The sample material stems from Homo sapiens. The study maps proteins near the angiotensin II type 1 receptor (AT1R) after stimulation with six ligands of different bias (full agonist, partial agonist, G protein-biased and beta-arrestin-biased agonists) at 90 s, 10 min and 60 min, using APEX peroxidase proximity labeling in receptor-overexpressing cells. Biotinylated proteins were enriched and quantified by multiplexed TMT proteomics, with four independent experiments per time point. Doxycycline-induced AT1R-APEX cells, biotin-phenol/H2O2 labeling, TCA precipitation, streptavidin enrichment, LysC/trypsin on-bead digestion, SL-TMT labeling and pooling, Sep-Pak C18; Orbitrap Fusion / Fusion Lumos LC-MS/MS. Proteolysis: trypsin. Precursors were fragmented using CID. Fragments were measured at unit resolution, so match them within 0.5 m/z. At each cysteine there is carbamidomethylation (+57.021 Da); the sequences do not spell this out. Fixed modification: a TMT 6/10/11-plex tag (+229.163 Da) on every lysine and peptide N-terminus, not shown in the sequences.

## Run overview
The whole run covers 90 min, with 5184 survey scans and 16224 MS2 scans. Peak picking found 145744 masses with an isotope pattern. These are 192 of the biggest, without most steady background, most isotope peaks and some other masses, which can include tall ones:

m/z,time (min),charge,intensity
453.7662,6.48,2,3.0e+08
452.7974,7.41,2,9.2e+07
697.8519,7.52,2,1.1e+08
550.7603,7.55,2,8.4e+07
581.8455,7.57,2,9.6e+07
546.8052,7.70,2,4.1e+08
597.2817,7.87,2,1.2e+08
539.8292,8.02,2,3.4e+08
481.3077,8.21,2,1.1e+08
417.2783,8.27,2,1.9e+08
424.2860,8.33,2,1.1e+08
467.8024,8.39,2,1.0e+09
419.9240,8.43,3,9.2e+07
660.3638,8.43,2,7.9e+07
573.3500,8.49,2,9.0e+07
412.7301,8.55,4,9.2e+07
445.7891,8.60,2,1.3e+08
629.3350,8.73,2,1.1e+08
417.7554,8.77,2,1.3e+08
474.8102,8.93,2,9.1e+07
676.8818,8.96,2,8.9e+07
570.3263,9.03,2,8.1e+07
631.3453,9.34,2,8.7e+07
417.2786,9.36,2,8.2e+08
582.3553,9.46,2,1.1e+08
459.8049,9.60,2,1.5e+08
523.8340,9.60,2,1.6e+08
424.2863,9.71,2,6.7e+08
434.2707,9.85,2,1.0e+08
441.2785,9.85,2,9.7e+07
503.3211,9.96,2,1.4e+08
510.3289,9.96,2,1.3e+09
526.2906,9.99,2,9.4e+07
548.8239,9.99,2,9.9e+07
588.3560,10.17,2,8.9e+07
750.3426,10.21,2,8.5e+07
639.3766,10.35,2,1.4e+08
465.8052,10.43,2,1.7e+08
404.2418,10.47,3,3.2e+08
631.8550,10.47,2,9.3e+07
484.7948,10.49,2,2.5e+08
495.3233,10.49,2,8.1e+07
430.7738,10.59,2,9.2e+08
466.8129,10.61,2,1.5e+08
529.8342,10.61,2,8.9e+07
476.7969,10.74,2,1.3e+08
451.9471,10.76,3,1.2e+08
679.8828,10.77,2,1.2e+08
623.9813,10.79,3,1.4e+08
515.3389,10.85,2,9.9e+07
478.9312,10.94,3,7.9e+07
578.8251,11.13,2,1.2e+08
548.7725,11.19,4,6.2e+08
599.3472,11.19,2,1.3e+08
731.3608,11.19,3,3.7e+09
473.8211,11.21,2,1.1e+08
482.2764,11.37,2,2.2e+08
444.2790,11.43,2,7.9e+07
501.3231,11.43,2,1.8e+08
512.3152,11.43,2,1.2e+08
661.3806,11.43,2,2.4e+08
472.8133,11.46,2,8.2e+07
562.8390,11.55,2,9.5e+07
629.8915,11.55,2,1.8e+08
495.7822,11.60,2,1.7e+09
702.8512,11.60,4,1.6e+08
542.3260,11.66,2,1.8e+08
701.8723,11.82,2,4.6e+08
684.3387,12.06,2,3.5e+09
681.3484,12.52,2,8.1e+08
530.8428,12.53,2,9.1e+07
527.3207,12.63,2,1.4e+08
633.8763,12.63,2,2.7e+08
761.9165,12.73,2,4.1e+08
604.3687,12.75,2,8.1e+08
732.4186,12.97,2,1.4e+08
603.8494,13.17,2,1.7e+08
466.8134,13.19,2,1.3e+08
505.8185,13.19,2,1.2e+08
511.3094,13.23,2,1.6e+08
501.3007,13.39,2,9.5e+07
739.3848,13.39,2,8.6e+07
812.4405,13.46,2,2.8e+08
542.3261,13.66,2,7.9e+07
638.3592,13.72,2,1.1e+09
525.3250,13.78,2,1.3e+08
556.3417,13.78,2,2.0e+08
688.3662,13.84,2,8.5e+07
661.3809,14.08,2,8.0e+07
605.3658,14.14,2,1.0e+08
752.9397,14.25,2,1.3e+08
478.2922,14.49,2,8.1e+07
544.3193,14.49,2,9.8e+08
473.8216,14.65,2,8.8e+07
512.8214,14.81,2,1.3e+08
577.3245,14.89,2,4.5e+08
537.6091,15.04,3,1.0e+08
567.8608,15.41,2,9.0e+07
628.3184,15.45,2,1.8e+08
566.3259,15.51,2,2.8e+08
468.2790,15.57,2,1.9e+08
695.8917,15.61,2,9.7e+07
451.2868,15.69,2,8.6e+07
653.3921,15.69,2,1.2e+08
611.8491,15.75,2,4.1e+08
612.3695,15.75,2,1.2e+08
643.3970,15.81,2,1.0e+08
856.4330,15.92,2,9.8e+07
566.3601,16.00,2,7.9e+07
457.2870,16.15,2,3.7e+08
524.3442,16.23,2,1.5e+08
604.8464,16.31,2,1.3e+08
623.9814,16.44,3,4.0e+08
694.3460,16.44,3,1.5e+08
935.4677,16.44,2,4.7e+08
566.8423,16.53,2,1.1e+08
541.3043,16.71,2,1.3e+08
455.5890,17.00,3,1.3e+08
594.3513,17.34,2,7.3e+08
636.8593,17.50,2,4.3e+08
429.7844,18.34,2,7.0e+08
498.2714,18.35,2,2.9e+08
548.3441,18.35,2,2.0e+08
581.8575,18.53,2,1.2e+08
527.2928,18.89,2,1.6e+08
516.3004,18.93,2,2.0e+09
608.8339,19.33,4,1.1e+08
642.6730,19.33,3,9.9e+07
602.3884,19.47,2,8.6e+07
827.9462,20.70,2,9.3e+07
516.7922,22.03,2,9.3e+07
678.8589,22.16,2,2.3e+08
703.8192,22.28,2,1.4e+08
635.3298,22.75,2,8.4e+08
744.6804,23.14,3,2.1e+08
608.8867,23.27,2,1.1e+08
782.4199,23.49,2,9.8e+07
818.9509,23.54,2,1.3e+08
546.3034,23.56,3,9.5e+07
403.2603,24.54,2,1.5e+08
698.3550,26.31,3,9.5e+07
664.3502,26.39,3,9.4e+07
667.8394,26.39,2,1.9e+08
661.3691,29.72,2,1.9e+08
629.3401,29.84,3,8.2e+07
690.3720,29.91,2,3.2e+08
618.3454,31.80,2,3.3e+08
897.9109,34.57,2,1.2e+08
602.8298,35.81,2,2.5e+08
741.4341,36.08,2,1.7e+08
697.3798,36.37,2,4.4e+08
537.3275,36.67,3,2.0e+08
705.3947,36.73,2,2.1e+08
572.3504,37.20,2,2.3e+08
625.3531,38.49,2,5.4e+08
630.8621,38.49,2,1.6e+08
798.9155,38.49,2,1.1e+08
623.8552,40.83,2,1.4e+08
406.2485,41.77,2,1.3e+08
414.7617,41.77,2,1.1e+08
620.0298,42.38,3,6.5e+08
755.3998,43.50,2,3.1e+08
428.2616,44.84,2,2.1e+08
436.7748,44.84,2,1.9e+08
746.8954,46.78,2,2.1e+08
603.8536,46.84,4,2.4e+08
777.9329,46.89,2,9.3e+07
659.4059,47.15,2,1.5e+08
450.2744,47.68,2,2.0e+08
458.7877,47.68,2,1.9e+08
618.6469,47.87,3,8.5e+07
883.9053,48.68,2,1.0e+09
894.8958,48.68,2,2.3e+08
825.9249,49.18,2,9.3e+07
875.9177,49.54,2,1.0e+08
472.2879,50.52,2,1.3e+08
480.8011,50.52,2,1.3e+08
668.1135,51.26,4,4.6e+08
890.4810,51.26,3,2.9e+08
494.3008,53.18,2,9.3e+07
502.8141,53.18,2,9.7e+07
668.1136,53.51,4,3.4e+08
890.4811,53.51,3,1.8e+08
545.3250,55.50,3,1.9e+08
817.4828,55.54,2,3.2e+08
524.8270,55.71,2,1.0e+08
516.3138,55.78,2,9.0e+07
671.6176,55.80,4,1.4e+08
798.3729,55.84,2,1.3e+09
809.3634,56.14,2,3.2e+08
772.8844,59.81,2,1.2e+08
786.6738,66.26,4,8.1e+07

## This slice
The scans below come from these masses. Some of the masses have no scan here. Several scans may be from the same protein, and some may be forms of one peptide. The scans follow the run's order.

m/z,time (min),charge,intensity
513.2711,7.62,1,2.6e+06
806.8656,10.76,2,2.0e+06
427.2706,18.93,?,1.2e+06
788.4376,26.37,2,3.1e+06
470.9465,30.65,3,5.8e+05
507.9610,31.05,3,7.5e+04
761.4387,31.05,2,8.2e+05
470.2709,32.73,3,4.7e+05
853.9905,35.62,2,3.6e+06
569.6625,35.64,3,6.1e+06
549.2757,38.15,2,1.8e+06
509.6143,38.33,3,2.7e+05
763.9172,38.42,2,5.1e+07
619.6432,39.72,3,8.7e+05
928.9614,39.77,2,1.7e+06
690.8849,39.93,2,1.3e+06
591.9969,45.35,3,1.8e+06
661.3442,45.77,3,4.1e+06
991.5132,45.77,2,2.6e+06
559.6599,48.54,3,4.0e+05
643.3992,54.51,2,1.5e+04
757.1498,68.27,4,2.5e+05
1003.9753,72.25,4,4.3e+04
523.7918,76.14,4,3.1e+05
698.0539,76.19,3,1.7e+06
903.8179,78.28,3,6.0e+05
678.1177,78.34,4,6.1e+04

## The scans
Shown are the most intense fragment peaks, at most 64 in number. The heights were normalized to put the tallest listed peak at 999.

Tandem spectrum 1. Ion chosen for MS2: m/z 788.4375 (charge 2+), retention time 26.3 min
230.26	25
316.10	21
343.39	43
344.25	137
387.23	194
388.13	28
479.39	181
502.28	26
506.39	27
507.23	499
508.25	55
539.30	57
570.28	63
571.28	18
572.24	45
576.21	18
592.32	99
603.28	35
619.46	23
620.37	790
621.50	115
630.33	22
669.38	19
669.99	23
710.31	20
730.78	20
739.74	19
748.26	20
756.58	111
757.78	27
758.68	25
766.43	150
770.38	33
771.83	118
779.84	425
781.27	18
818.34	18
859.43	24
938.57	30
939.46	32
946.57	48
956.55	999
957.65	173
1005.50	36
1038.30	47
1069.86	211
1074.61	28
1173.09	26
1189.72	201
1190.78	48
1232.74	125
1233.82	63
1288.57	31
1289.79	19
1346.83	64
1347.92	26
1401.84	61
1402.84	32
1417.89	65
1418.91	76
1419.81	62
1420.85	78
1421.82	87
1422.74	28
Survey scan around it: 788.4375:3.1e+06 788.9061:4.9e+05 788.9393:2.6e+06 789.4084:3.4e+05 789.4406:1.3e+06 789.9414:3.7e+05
Proposed sequence: NYIPTQQDVLR
Chance of being right: 0.99
From: Guanine nucleotide-binding protein G(i) subunit alpha-3 (GNAI3, P08754) (or a close relative)
Assignments: 387.23: y3 | 502.28: y4 | 630.33: y5 | 859.43: y7 | 956.55: y8 | 1069.86: y9 | 1232.74: y10 | 344.25: b1 | 507.23: b2 | 620.37: b3 | 946.57: b6 | 1074.61: b7 | 1189.72: b8 | 1288.57: b9 | 1401.84: b10 | 938.57: y8-H2O | 939.46: y8-NH3 | 603.28: b3-NH3 | 479.39: a2 | 592.32: a3 | 779.84: parent-H2O++ | 388.13: y3 isotope | 508.25: b2 isotope | 621.50: b3 isotope | 957.65: y8 isotope | 1190.78: b8 isotope | 1233.82: y10 isotope | 1402.84: b10 isotope

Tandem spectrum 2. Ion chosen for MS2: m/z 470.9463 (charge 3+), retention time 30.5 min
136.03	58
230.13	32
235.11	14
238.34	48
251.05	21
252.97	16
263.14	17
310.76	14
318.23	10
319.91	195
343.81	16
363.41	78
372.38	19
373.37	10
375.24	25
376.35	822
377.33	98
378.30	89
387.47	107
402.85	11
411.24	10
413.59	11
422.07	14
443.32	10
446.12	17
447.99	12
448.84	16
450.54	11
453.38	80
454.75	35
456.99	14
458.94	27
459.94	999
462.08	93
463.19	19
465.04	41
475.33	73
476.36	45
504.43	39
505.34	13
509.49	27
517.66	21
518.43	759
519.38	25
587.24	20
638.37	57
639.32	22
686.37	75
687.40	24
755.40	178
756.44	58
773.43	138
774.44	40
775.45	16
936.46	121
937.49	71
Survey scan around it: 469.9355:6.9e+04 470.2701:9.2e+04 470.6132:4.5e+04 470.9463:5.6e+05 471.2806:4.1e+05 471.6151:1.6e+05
Proposed sequence: EIDVSYVK
Chance of being right: 0.98
From: Ephrin type-B receptor 4 (EPHB4, P54760)
Assignments: 376.35: y1 | 475.33: y2 | 238.34: y2++ | 638.37: y3 | 319.91: y3++ | 363.41: y4++ | 686.37: b4 | 773.43: b5 | 387.47: b5++ | 936.46: b6 | 518.43: b7++ | 755.40: b5-H2O | 459.94: b6-H2O++ | 465.04: parent-H2O+++ | 136.03: immonium Y | 377.33: y1 isotope | 639.32: y3 isotope | 687.40: b4 isotope | 756.44: b5-H2O isotope | 774.44: b5 isotope | 937.49: b6 isotope

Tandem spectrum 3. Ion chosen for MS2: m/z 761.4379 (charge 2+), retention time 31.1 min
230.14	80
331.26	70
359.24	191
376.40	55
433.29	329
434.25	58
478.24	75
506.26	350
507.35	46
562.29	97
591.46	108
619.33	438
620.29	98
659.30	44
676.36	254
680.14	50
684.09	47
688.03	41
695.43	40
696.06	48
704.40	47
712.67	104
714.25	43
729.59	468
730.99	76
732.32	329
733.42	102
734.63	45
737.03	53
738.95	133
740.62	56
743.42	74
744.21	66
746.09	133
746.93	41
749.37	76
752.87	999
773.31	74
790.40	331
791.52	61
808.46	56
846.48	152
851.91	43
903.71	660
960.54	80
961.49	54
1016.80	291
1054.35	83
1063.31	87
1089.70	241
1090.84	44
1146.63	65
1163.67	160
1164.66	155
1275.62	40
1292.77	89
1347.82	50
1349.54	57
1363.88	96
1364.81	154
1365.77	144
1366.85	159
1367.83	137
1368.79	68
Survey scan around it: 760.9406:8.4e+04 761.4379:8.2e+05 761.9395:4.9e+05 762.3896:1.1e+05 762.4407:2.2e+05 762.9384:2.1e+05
Proposed sequence: EFILNNEGK
Chance of being right: 0.99
From: Formin-like protein 2 (FMNL2, Q96PY5)
Assignments: 376.40: y1 | 433.29: y2 | 562.29: y3 | 676.36: y4 | 790.40: y5 | 903.71: y6 | 1163.67: y8 | 359.24: b1 | 506.26: b2 | 619.33: b3 | 732.32: b4 | 846.48: b5 | 960.54: b6 | 1089.70: b7 | 659.30: y4-NH3 | 773.31: y5-NH3 | 331.26: a1 | 478.24: a2 | 591.46: a3 | 704.40: a4 | 434.25: y2 isotope | 507.35: b2 isotope | 620.29: b3 isotope | 733.42: b4 isotope | 791.52: y5 isotope | 961.49: b6 isotope | 1090.84: b7 isotope

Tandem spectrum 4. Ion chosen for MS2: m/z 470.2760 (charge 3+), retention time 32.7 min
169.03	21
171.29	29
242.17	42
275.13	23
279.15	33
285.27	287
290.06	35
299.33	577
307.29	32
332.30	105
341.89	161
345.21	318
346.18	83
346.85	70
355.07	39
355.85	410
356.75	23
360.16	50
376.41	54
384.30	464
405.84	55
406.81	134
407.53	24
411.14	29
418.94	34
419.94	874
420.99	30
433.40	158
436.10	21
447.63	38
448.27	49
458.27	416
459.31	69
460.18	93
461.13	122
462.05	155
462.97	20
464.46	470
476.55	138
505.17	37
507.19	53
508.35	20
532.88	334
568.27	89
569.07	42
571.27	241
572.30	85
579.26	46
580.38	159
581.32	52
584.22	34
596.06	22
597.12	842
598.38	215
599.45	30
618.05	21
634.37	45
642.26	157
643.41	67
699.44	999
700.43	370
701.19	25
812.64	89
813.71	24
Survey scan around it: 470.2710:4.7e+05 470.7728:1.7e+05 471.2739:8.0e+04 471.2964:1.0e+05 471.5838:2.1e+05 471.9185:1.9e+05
Proposed sequence: DDHIGALLAVR
Chance of being right: 0.99
From: Exocyst complex component 3 (EXOC3, O60645)
Assignments: 458.27: y4 | 571.27: y5 | 642.26: y6 | 699.44: y7 | 812.64: y8 | 406.81: y8++ | 460.18: b2 | 597.12: b3 | 299.33: b3++ | 384.30: b5++ | 419.94: b6++ | 476.55: b7++ | 568.27: b9++ | 579.26: b3-H2O | 345.21: y3 or b1 | 355.85: b4++ or y10+++ | 532.88: b8++ or y10++ | 464.46: parent-H2O+++ | 459.31: y4 isotope | 572.30: y5 isotope | 643.41: y6 isotope | 700.43: y7 isotope | 813.71: y8 isotope

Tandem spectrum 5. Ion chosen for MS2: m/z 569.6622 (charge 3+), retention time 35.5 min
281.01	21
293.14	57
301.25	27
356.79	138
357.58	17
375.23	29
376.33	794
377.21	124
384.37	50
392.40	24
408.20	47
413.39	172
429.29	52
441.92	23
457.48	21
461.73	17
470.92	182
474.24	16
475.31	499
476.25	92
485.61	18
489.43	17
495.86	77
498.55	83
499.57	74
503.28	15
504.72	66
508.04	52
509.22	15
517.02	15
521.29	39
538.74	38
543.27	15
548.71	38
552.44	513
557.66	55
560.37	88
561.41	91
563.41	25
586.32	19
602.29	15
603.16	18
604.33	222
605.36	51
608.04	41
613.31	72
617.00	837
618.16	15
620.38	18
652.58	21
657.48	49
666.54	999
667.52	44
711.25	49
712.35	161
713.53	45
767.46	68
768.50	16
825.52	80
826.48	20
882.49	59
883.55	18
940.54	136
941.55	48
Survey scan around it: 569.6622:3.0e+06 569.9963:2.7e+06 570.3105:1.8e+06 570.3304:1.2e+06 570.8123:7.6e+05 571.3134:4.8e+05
Proposed sequence: APSGAVLDYEVK
Chance of being right: 0.99
From: Ephrin type-B receptor 4 (EPHB4, P54760)
Assignments: 376.33: y1 | 475.31: y2 | 604.33: y3 | 767.46: y4 | 882.49: y5 | 498.55: y6++ | 301.25: b1 | 613.31: b5 | 712.35: b6 | 356.79: b6++ | 825.52: b7 | 413.39: b7++ | 940.54: b8 | 470.92: b8++ | 552.44: b9++ | 617.00: b10++ | 666.54: b11++ | 377.21: y1 isotope | 476.25: y2 isotope | 605.36: y3 isotope | 713.53: b6 isotope | 768.50: y4 isotope | 826.48: b7 isotope | 883.55: y5 isotope | 941.55: b8 isotope

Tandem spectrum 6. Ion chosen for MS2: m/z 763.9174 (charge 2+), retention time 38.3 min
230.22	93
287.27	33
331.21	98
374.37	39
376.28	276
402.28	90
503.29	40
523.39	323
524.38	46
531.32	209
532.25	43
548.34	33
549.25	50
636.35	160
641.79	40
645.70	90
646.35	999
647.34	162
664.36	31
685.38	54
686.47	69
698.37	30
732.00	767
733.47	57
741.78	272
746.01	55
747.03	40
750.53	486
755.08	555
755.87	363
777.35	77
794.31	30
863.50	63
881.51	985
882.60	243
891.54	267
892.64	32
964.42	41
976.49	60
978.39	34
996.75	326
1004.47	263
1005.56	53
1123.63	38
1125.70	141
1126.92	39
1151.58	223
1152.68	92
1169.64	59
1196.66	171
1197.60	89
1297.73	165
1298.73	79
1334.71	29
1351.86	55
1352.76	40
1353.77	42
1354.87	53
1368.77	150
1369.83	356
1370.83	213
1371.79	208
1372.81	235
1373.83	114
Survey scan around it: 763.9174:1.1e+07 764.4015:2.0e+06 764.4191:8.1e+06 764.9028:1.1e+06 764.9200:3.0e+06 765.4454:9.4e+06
Proposed sequence: TAEDMNLFK
Chance of being right: 0.99
From: Acyl-CoA 6-desaturase (FADS2, O95864)
Assignments: 376.28: y1 | 523.39: y2 | 636.35: y3 | 750.53: y4 | 881.51: y5 | 996.75: y6 | 1125.70: y7 | 1196.66: y8 | 331.21: b1 | 402.28: b2 | 531.32: b3 | 646.35: b4 | 777.35: b5 | 891.54: b6 | 1004.47: b7 | 1151.58: b8 | 733.47: y4-NH3 | 374.37: a2 | 503.29: a3 | 976.49: a7 | 1123.63: a8 | 755.08: parent-H2O++ | 524.38: y2 isotope | 532.25: b3 isotope | 647.34: b4 isotope | 882.60: y5 isotope | 892.64: b6 isotope | 1005.56: b7 isotope | 1152.68: b8 isotope | 1197.60: y8 isotope

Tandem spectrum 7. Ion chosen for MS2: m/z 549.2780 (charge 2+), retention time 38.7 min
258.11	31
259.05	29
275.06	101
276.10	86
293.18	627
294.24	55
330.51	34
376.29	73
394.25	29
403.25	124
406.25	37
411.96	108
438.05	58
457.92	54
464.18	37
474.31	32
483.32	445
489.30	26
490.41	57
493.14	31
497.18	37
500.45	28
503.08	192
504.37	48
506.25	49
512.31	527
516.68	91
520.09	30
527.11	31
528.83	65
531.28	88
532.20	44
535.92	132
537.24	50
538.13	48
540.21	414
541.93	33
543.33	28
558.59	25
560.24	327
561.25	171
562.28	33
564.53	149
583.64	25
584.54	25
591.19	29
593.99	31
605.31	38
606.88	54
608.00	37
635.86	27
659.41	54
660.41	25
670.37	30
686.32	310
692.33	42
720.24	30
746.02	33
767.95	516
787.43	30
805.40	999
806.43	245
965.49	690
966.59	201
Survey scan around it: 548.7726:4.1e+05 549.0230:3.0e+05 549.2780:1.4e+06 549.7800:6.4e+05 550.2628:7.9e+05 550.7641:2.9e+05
Proposed sequence: LFDSICN
Chance of being right: 0.98
From: Guanine nucleotide-binding protein G(i) subunit alpha-3 (GNAI3, P08754) (or a close relative)
Assignments: 293.18: y2 | 406.25: y3 | 493.14: y4 | 490.41: b2 | 605.31: b3 | 692.33: b4 | 805.40: b5 | 965.49: b6 | 275.06: y2-H2O | 787.43: b5-H2O | 540.21: parent-H2O++ | 806.43: b5 isotope | 966.59: b6 isotope

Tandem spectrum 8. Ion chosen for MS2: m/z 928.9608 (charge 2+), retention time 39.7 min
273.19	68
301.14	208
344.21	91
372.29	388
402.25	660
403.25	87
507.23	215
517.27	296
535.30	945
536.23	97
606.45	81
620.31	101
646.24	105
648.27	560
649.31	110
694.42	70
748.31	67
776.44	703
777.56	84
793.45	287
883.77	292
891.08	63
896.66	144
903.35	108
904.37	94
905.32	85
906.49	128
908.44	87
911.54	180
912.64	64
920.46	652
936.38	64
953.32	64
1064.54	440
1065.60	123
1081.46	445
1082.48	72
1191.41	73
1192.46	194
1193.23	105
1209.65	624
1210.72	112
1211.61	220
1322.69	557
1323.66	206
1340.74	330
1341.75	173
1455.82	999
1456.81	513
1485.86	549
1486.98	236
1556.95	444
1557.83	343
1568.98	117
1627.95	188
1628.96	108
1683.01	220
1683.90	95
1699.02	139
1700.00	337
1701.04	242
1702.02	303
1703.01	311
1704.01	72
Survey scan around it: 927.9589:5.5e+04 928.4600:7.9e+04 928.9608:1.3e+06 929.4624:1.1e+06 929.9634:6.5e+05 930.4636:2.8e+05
Proposed sequence: AAYIQCQFEDLNR
Chance of being right: 0.99
From: Guanine nucleotide-binding protein G(i) subunit alpha-3 (GNAI3, P08754)
Assignments: 402.25: y3 | 646.24: y5 | 793.45: y6 | 1081.46: y8 | 1209.65: y9 | 1322.69: y10 | 1485.86: y11 | 1556.95: y12 | 301.14: b1 | 372.29: b2 | 535.30: b3 | 648.27: b4 | 776.44: b5 | 936.38: b6 | 1064.54: b7 | 1211.61: b8 | 1340.74: b9 | 1455.82: b10 | 1568.98: b11 | 1683.01: b12 | 1191.41: y9-H2O | 1192.46: y9-NH3 | 273.19: a1 | 344.21: a2 | 507.23: a3 | 620.31: a4 | 748.31: a5 | 908.44: a6 | 517.27: y4 or b3-H2O | 403.25: y3 isotope | 536.23: b3 isotope | 649.31: b4 isotope | 777.56: b5 isotope | 1065.60: b7 isotope | 1082.48: y8 isotope | 1210.72: y9 isotope | 1341.75: b9 isotope | 1456.81: b10 isotope | 1486.98: y11 isotope | 1557.83: y12 isotope | 1683.90: b12 isotope

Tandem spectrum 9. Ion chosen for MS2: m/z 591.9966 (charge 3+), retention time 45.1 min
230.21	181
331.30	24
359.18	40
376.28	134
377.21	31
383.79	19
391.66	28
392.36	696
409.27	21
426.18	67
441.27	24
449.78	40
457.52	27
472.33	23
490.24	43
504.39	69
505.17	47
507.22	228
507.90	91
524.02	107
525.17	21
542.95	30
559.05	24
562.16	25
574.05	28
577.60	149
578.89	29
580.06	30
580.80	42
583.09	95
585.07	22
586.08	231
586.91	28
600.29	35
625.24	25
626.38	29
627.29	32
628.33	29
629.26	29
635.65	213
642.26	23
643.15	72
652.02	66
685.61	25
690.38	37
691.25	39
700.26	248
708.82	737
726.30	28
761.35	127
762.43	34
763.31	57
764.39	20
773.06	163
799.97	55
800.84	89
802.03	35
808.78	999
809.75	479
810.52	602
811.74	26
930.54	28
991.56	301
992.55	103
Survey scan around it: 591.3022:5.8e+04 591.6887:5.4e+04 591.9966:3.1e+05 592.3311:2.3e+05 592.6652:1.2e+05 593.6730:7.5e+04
Proposed sequence: ELQYIDAISNK and a sodium ion in place of a proton (+21.982 Da), position not fixed by the fragments
Chance of being right: 0.90
From: BAR/IMD domain-containing adapter protein 2 (BAIAP2, Q9UQB8)
Assignments: 376.28: y1 | 490.24: y2 | 577.60: y3 | 690.38: y4 | 761.35: y5 | 449.78: y6++ | 652.02: y9++ | 708.82: y10++ | 600.29: b3 | 763.31: b4 | 507.22: b6++ | 586.08: parent-H2O+++ | 377.21: y1 isotope | 762.43: y5 isotope | 764.39: b4 isotope

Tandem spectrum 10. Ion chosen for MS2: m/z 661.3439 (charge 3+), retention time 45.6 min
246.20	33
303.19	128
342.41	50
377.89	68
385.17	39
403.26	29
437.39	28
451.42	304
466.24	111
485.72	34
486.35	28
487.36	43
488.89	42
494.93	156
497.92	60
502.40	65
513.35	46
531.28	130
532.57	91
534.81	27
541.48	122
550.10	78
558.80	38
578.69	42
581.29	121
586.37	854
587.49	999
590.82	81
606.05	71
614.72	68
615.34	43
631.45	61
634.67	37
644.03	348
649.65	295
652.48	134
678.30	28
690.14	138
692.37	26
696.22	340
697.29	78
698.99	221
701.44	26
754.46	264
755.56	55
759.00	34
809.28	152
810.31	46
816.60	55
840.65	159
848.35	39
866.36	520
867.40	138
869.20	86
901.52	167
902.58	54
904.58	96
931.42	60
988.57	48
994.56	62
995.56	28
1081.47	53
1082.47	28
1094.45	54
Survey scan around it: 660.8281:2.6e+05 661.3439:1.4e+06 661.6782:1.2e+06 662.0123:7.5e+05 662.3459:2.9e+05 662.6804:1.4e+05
Proposed sequence: SVAVPAFSQGLDDYGAR
Chance of being right: 0.99
From: BAR/IMD domain-containing adapter protein 2 (BAIAP2, Q9UQB8)
Assignments: 246.20: y2 | 303.19: y3 | 466.24: y4 | 581.29: y5 | 696.22: y6 | 809.28: y7 | 866.36: y8 | 994.56: y9 | 497.92: y9++ | 1081.47: y10 | 541.48: y10++ | 614.72: y11++ | 698.99: y13++ | 487.36: b3 | 586.37: b4 | 754.46: b6 | 901.52: b7 | 451.42: b7++ | 988.57: b8 | 494.93: b8++ | 558.80: b9++ | 587.49: b10++ | 644.03: b11++ | 701.44: b12++ | 759.00: b13++ | 840.65: b14++ | 869.20: b15++ | 904.58: b16++ | 678.30: y6-H2O | 848.35: y8-H2O | 692.37: b12-H2O++ | 697.29: y6 isotope | 755.56: b6 isotope | 810.31: y7 isotope | 867.40: y8 isotope | 902.58: b7 isotope | 995.56: y9 isotope | 1082.47: y10 isotope

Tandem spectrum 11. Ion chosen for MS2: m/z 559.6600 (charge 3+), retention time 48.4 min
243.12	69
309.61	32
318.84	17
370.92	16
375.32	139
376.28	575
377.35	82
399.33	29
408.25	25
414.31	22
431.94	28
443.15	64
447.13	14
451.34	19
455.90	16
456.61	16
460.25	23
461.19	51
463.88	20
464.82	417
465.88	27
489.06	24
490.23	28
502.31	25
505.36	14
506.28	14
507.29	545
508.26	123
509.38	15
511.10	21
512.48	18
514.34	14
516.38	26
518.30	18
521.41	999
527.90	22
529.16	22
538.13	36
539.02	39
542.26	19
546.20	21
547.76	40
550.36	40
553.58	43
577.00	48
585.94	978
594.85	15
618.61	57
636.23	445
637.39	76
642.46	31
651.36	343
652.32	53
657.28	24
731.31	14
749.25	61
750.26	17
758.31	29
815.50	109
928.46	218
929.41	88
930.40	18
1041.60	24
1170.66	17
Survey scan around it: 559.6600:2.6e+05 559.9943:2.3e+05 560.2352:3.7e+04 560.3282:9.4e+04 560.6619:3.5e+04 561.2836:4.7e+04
Proposed sequence: ALDQTGLLEMK
Chance of being right: 0.99
From: Protein transport protein Sec23B (SEC23B, Q15437) (or a close relative)
Assignments: 376.28: y1 | 507.29: y2 | 636.23: y3 | 749.25: y4 | 375.32: y4++ | 431.94: y5++ | 460.25: y6++ | 414.31: b2 | 529.16: b3 | 657.28: b4 | 758.31: b5 | 815.50: b6 | 408.25: b6++ | 928.46: b7 | 464.82: b7++ | 1041.60: b8 | 521.41: b8++ | 1170.66: b9 | 585.94: b9++ | 651.36: b10++ | 490.23: y2-NH3 | 399.33: b6-H2O++ | 642.46: b10-H2O++ | 377.35: y1 isotope | 508.26: y2 isotope | 637.39: y3 isotope | 750.26: y4 isotope | 929.41: b7 isotope

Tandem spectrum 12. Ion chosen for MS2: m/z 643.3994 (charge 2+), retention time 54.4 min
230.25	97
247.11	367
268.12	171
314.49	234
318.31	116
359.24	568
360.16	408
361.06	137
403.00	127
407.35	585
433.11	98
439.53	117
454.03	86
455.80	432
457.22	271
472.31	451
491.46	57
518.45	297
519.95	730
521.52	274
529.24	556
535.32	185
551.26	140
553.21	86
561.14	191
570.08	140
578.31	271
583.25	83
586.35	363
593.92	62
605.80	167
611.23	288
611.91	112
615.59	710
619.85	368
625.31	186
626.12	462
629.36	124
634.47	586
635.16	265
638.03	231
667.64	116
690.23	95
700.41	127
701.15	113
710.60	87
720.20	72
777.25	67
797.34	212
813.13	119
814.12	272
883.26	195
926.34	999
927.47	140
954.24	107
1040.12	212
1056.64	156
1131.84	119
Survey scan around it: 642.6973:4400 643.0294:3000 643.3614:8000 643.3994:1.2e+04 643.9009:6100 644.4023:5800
Proposed sequence: ELNNPLK
Chance of being right: 0.90
From: Tubulin polyglutamylase TTLL7 (TTLL7, Q6ZT98)
Assignments: 359.24: b1 | 472.31: b2 | 797.34: b5 | 586.35: y3 or b3 | 700.41: y4 or b4 | 634.47: parent-H2O++

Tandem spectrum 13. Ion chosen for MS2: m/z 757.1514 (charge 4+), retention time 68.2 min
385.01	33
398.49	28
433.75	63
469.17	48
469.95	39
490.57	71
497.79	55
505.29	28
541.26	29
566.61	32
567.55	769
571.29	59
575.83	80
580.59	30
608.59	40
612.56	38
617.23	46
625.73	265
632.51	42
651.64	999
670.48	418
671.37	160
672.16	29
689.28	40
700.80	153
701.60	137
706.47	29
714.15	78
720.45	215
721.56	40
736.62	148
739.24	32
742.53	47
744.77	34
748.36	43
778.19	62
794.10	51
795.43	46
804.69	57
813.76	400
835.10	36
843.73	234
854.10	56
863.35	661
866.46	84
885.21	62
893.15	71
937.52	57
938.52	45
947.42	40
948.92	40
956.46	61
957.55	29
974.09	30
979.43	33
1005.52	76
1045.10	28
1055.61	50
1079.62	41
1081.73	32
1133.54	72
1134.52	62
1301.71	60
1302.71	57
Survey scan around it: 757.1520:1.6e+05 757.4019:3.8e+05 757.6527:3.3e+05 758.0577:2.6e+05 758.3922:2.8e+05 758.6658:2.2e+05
Proposed sequence: ELVVPVAGSCVVDAVPAPGPSPSLYCR
Chance of being right: 0.99
From: Ephrin type-B receptor 4 (EPHB4, P54760)
Assignments: 795.43: y6 | 979.43: y8 | 1133.54: y10 | 567.55: y10++ | 1301.71: y12 | 651.64: y12++ | 700.80: y13++ | 736.62: y14++ | 794.10: y15++ | 843.73: y16++ | 893.15: y17++ | 1045.10: y20++ | 571.29: b3 | 670.48: b4 | 866.46: b6 | 937.52: b7 | 1081.73: b9 | 720.45: b12++ | 813.76: b14++ | 863.35: b15++ | 671.37: b4 isotope | 1134.52: y10 isotope | 1302.71: y12 isotope

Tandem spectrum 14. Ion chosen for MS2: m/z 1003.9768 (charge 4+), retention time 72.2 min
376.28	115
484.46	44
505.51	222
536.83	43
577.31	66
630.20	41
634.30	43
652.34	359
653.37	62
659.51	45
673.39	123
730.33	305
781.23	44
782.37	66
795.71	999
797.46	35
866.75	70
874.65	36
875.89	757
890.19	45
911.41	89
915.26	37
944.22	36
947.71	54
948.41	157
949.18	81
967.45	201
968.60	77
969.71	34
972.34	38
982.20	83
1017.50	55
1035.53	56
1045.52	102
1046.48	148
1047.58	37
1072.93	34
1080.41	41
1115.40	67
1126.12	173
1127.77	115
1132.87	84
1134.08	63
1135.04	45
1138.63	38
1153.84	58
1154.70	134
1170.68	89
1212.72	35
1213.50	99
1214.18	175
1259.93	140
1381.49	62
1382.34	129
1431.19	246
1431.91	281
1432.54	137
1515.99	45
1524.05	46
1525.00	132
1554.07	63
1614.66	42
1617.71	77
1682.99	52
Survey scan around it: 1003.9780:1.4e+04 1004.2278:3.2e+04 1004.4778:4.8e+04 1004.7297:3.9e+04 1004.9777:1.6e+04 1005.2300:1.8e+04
Proposed sequence: RVETNQDWSLMCPNECPGLDEVWGEEFEK
Chance of being right: 0.90
From: Ribonucleoside-diphosphate reductase large subunit (RRM1, P23921)
Assignments: 376.28: y1 | 505.51: y2 | 652.34: y3 | 781.23: y4 | 967.45: y6 | 484.46: y6++ | 577.31: y7++ | 1132.87: y17++ | 1212.72: y18++ | 536.83: b7++ | 673.39: b9++ | 730.33: b10++ | 795.71: b11++ | 875.89: b12++ | 1045.52: b15++ | 634.30: y3-H2O | 653.37: y3 isotope | 968.60: y6 isotope

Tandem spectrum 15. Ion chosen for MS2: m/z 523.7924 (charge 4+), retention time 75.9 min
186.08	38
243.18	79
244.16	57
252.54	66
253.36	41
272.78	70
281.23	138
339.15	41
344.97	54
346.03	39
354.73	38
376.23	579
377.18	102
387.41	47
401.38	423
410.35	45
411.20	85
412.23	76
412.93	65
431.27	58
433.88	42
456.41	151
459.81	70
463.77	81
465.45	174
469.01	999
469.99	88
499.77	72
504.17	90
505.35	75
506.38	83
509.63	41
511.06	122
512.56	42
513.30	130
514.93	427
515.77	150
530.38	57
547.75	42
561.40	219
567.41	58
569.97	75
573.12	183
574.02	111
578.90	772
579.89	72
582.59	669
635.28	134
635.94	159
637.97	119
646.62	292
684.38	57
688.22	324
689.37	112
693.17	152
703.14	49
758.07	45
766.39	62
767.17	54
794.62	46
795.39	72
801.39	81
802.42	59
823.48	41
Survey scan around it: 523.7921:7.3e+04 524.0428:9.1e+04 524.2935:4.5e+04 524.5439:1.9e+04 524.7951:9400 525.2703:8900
Proposed sequence: DDLDLQNLIDFGQK
Chance of being right: 0.90
From: Tetraspanin-33 (TSPAN33, Q86UF1)
Assignments: 376.23: y1 | 504.17: y2 | 561.40: y3 | 281.23: y3++ | 823.48: y5 | 469.01: y6++ | 582.59: y8++ | 646.62: y9++ | 573.12: b3 | 688.22: b4 | 801.39: b5 | 401.38: b5++ | 578.90: b8++ | 635.28: b9++ | 693.17: b10++ | 513.30: b7-H2O++ | 377.18: y1 isotope | 689.37: b4 isotope

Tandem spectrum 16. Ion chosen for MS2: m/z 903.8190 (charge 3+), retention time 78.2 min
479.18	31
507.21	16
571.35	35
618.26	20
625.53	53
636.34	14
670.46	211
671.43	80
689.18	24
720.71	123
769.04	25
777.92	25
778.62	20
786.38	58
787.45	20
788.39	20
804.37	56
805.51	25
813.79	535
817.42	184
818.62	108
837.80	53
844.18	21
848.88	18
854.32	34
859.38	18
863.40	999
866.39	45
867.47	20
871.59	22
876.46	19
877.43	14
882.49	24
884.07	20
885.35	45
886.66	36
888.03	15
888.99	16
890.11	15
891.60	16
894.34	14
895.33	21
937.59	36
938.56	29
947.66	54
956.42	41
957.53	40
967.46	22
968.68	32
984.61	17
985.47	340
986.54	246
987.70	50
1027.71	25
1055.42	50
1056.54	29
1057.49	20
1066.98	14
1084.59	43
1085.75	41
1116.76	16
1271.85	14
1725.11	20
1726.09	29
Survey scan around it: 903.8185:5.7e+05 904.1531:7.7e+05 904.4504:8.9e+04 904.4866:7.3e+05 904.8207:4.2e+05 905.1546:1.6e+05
Relative to scan 13, the neutral mass is about 316.14 Da lighter. Shared peaks include that scan's b3, b4, b7, b12++, b14++ and b15++. Moved by the same mass: scan 13's y6 to 479.18 (y4 here), y10 to 817.42 (y8 here), y12 to 985.47 (y10 here).
Proposed sequence: ELVVPVAGSCVVDAVPAPGPSPSLY
Chance of being right: 0.90
From: Ephrin type-B receptor 4 (EPHB4, P54760)
Assignments: 479.18: y4 | 817.42: y8 | 985.47: y10 | 1084.59: y11 | 571.35: b3 | 670.46: b4 | 937.59: b7 | 720.71: b12++ | 777.92: b13++ | 813.79: b14++ | 863.40: b15++ | 967.46: y10-H2O | 769.04: b13-H2O++ | 671.43: b4 isotope | 818.62: y8 isotope | 986.54: y10 isotope

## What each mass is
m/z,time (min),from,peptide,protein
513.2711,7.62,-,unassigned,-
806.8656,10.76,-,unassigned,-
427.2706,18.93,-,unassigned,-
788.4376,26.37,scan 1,NYIPTQQDVLR,GNAI3 (or a close relative)
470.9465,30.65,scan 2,EIDVSYVK,EPHB4
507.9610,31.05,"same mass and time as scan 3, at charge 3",EFILNNEGK,FMNL2
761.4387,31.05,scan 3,EFILNNEGK,FMNL2
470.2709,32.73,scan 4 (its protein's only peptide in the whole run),DDHIGALLAVR,EXOC3 (rests on one peptide)
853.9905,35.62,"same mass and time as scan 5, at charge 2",APSGAVLDYEVK,EPHB4
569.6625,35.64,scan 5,APSGAVLDYEVK,EPHB4
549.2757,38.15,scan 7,LFDSICN,GNAI3 (or a close relative)
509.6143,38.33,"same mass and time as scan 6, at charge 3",TAEDMNLFK,FADS2
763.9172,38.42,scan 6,TAEDMNLFK,FADS2
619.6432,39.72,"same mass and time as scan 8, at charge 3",AAYIQCQFEDLNR,GNAI3
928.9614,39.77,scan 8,AAYIQCQFEDLNR,GNAI3
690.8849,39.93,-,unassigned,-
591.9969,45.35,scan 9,"ELQYIDAISNK, carrying a sodium ion in place of a proton (+21.982 Da) at an undetermined site",BAIAP2
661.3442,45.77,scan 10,SVAVPAFSQGLDDYGAR,BAIAP2
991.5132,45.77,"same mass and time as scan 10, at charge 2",SVAVPAFSQGLDDYGAR,BAIAP2
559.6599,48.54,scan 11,ALDQTGLLEMK,SEC23B (or a close relative)
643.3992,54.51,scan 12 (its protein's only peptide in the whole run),ELNNPLK,TTLL7 (rests on one peptide)
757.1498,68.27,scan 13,ELVVPVAGSCVVDAVPAPGPSPSLYCR,EPHB4
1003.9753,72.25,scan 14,RVETNQDWSLMCPNECPGLDEVWGEEFEK,RRM1
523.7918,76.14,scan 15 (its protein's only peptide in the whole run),DDLDLQNLIDFGQK,TSPAN33 (rests on one peptide)
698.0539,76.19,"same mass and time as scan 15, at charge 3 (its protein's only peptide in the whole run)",DDLDLQNLIDFGQK,TSPAN33 (rests on one peptide)
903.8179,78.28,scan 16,ELVVPVAGSCVVDAVPAPGPSPSLY,EPHB4
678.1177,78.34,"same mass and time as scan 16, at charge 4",ELVVPVAGSCVVDAVPAPGPSPSLY,EPHB4

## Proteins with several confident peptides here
- Scans 1, 7 and 8: 3 peptides of Guanine nucleotide-binding protein G(i) subunit alpha-3 (GNAI3, P08754). These scans cover residues 166-176, 249-255 and 300-312 of its 354 residues. 2 of the peptides could also come from a close relative.
- Scans 2, 5, 13 and 16: 4 peptides of Ephrin type-B receptor 4 (EPHB4, P54760). These scans cover residues 214-240, 459-470 and 609-616 of its 987 residues.
- Scans 9 and 10: 2 peptides of BAR/IMD domain-containing adapter protein 2 (BAIAP2, Q9UQB8). These scans cover residues 161-171 and 492-508 of its 552 residues.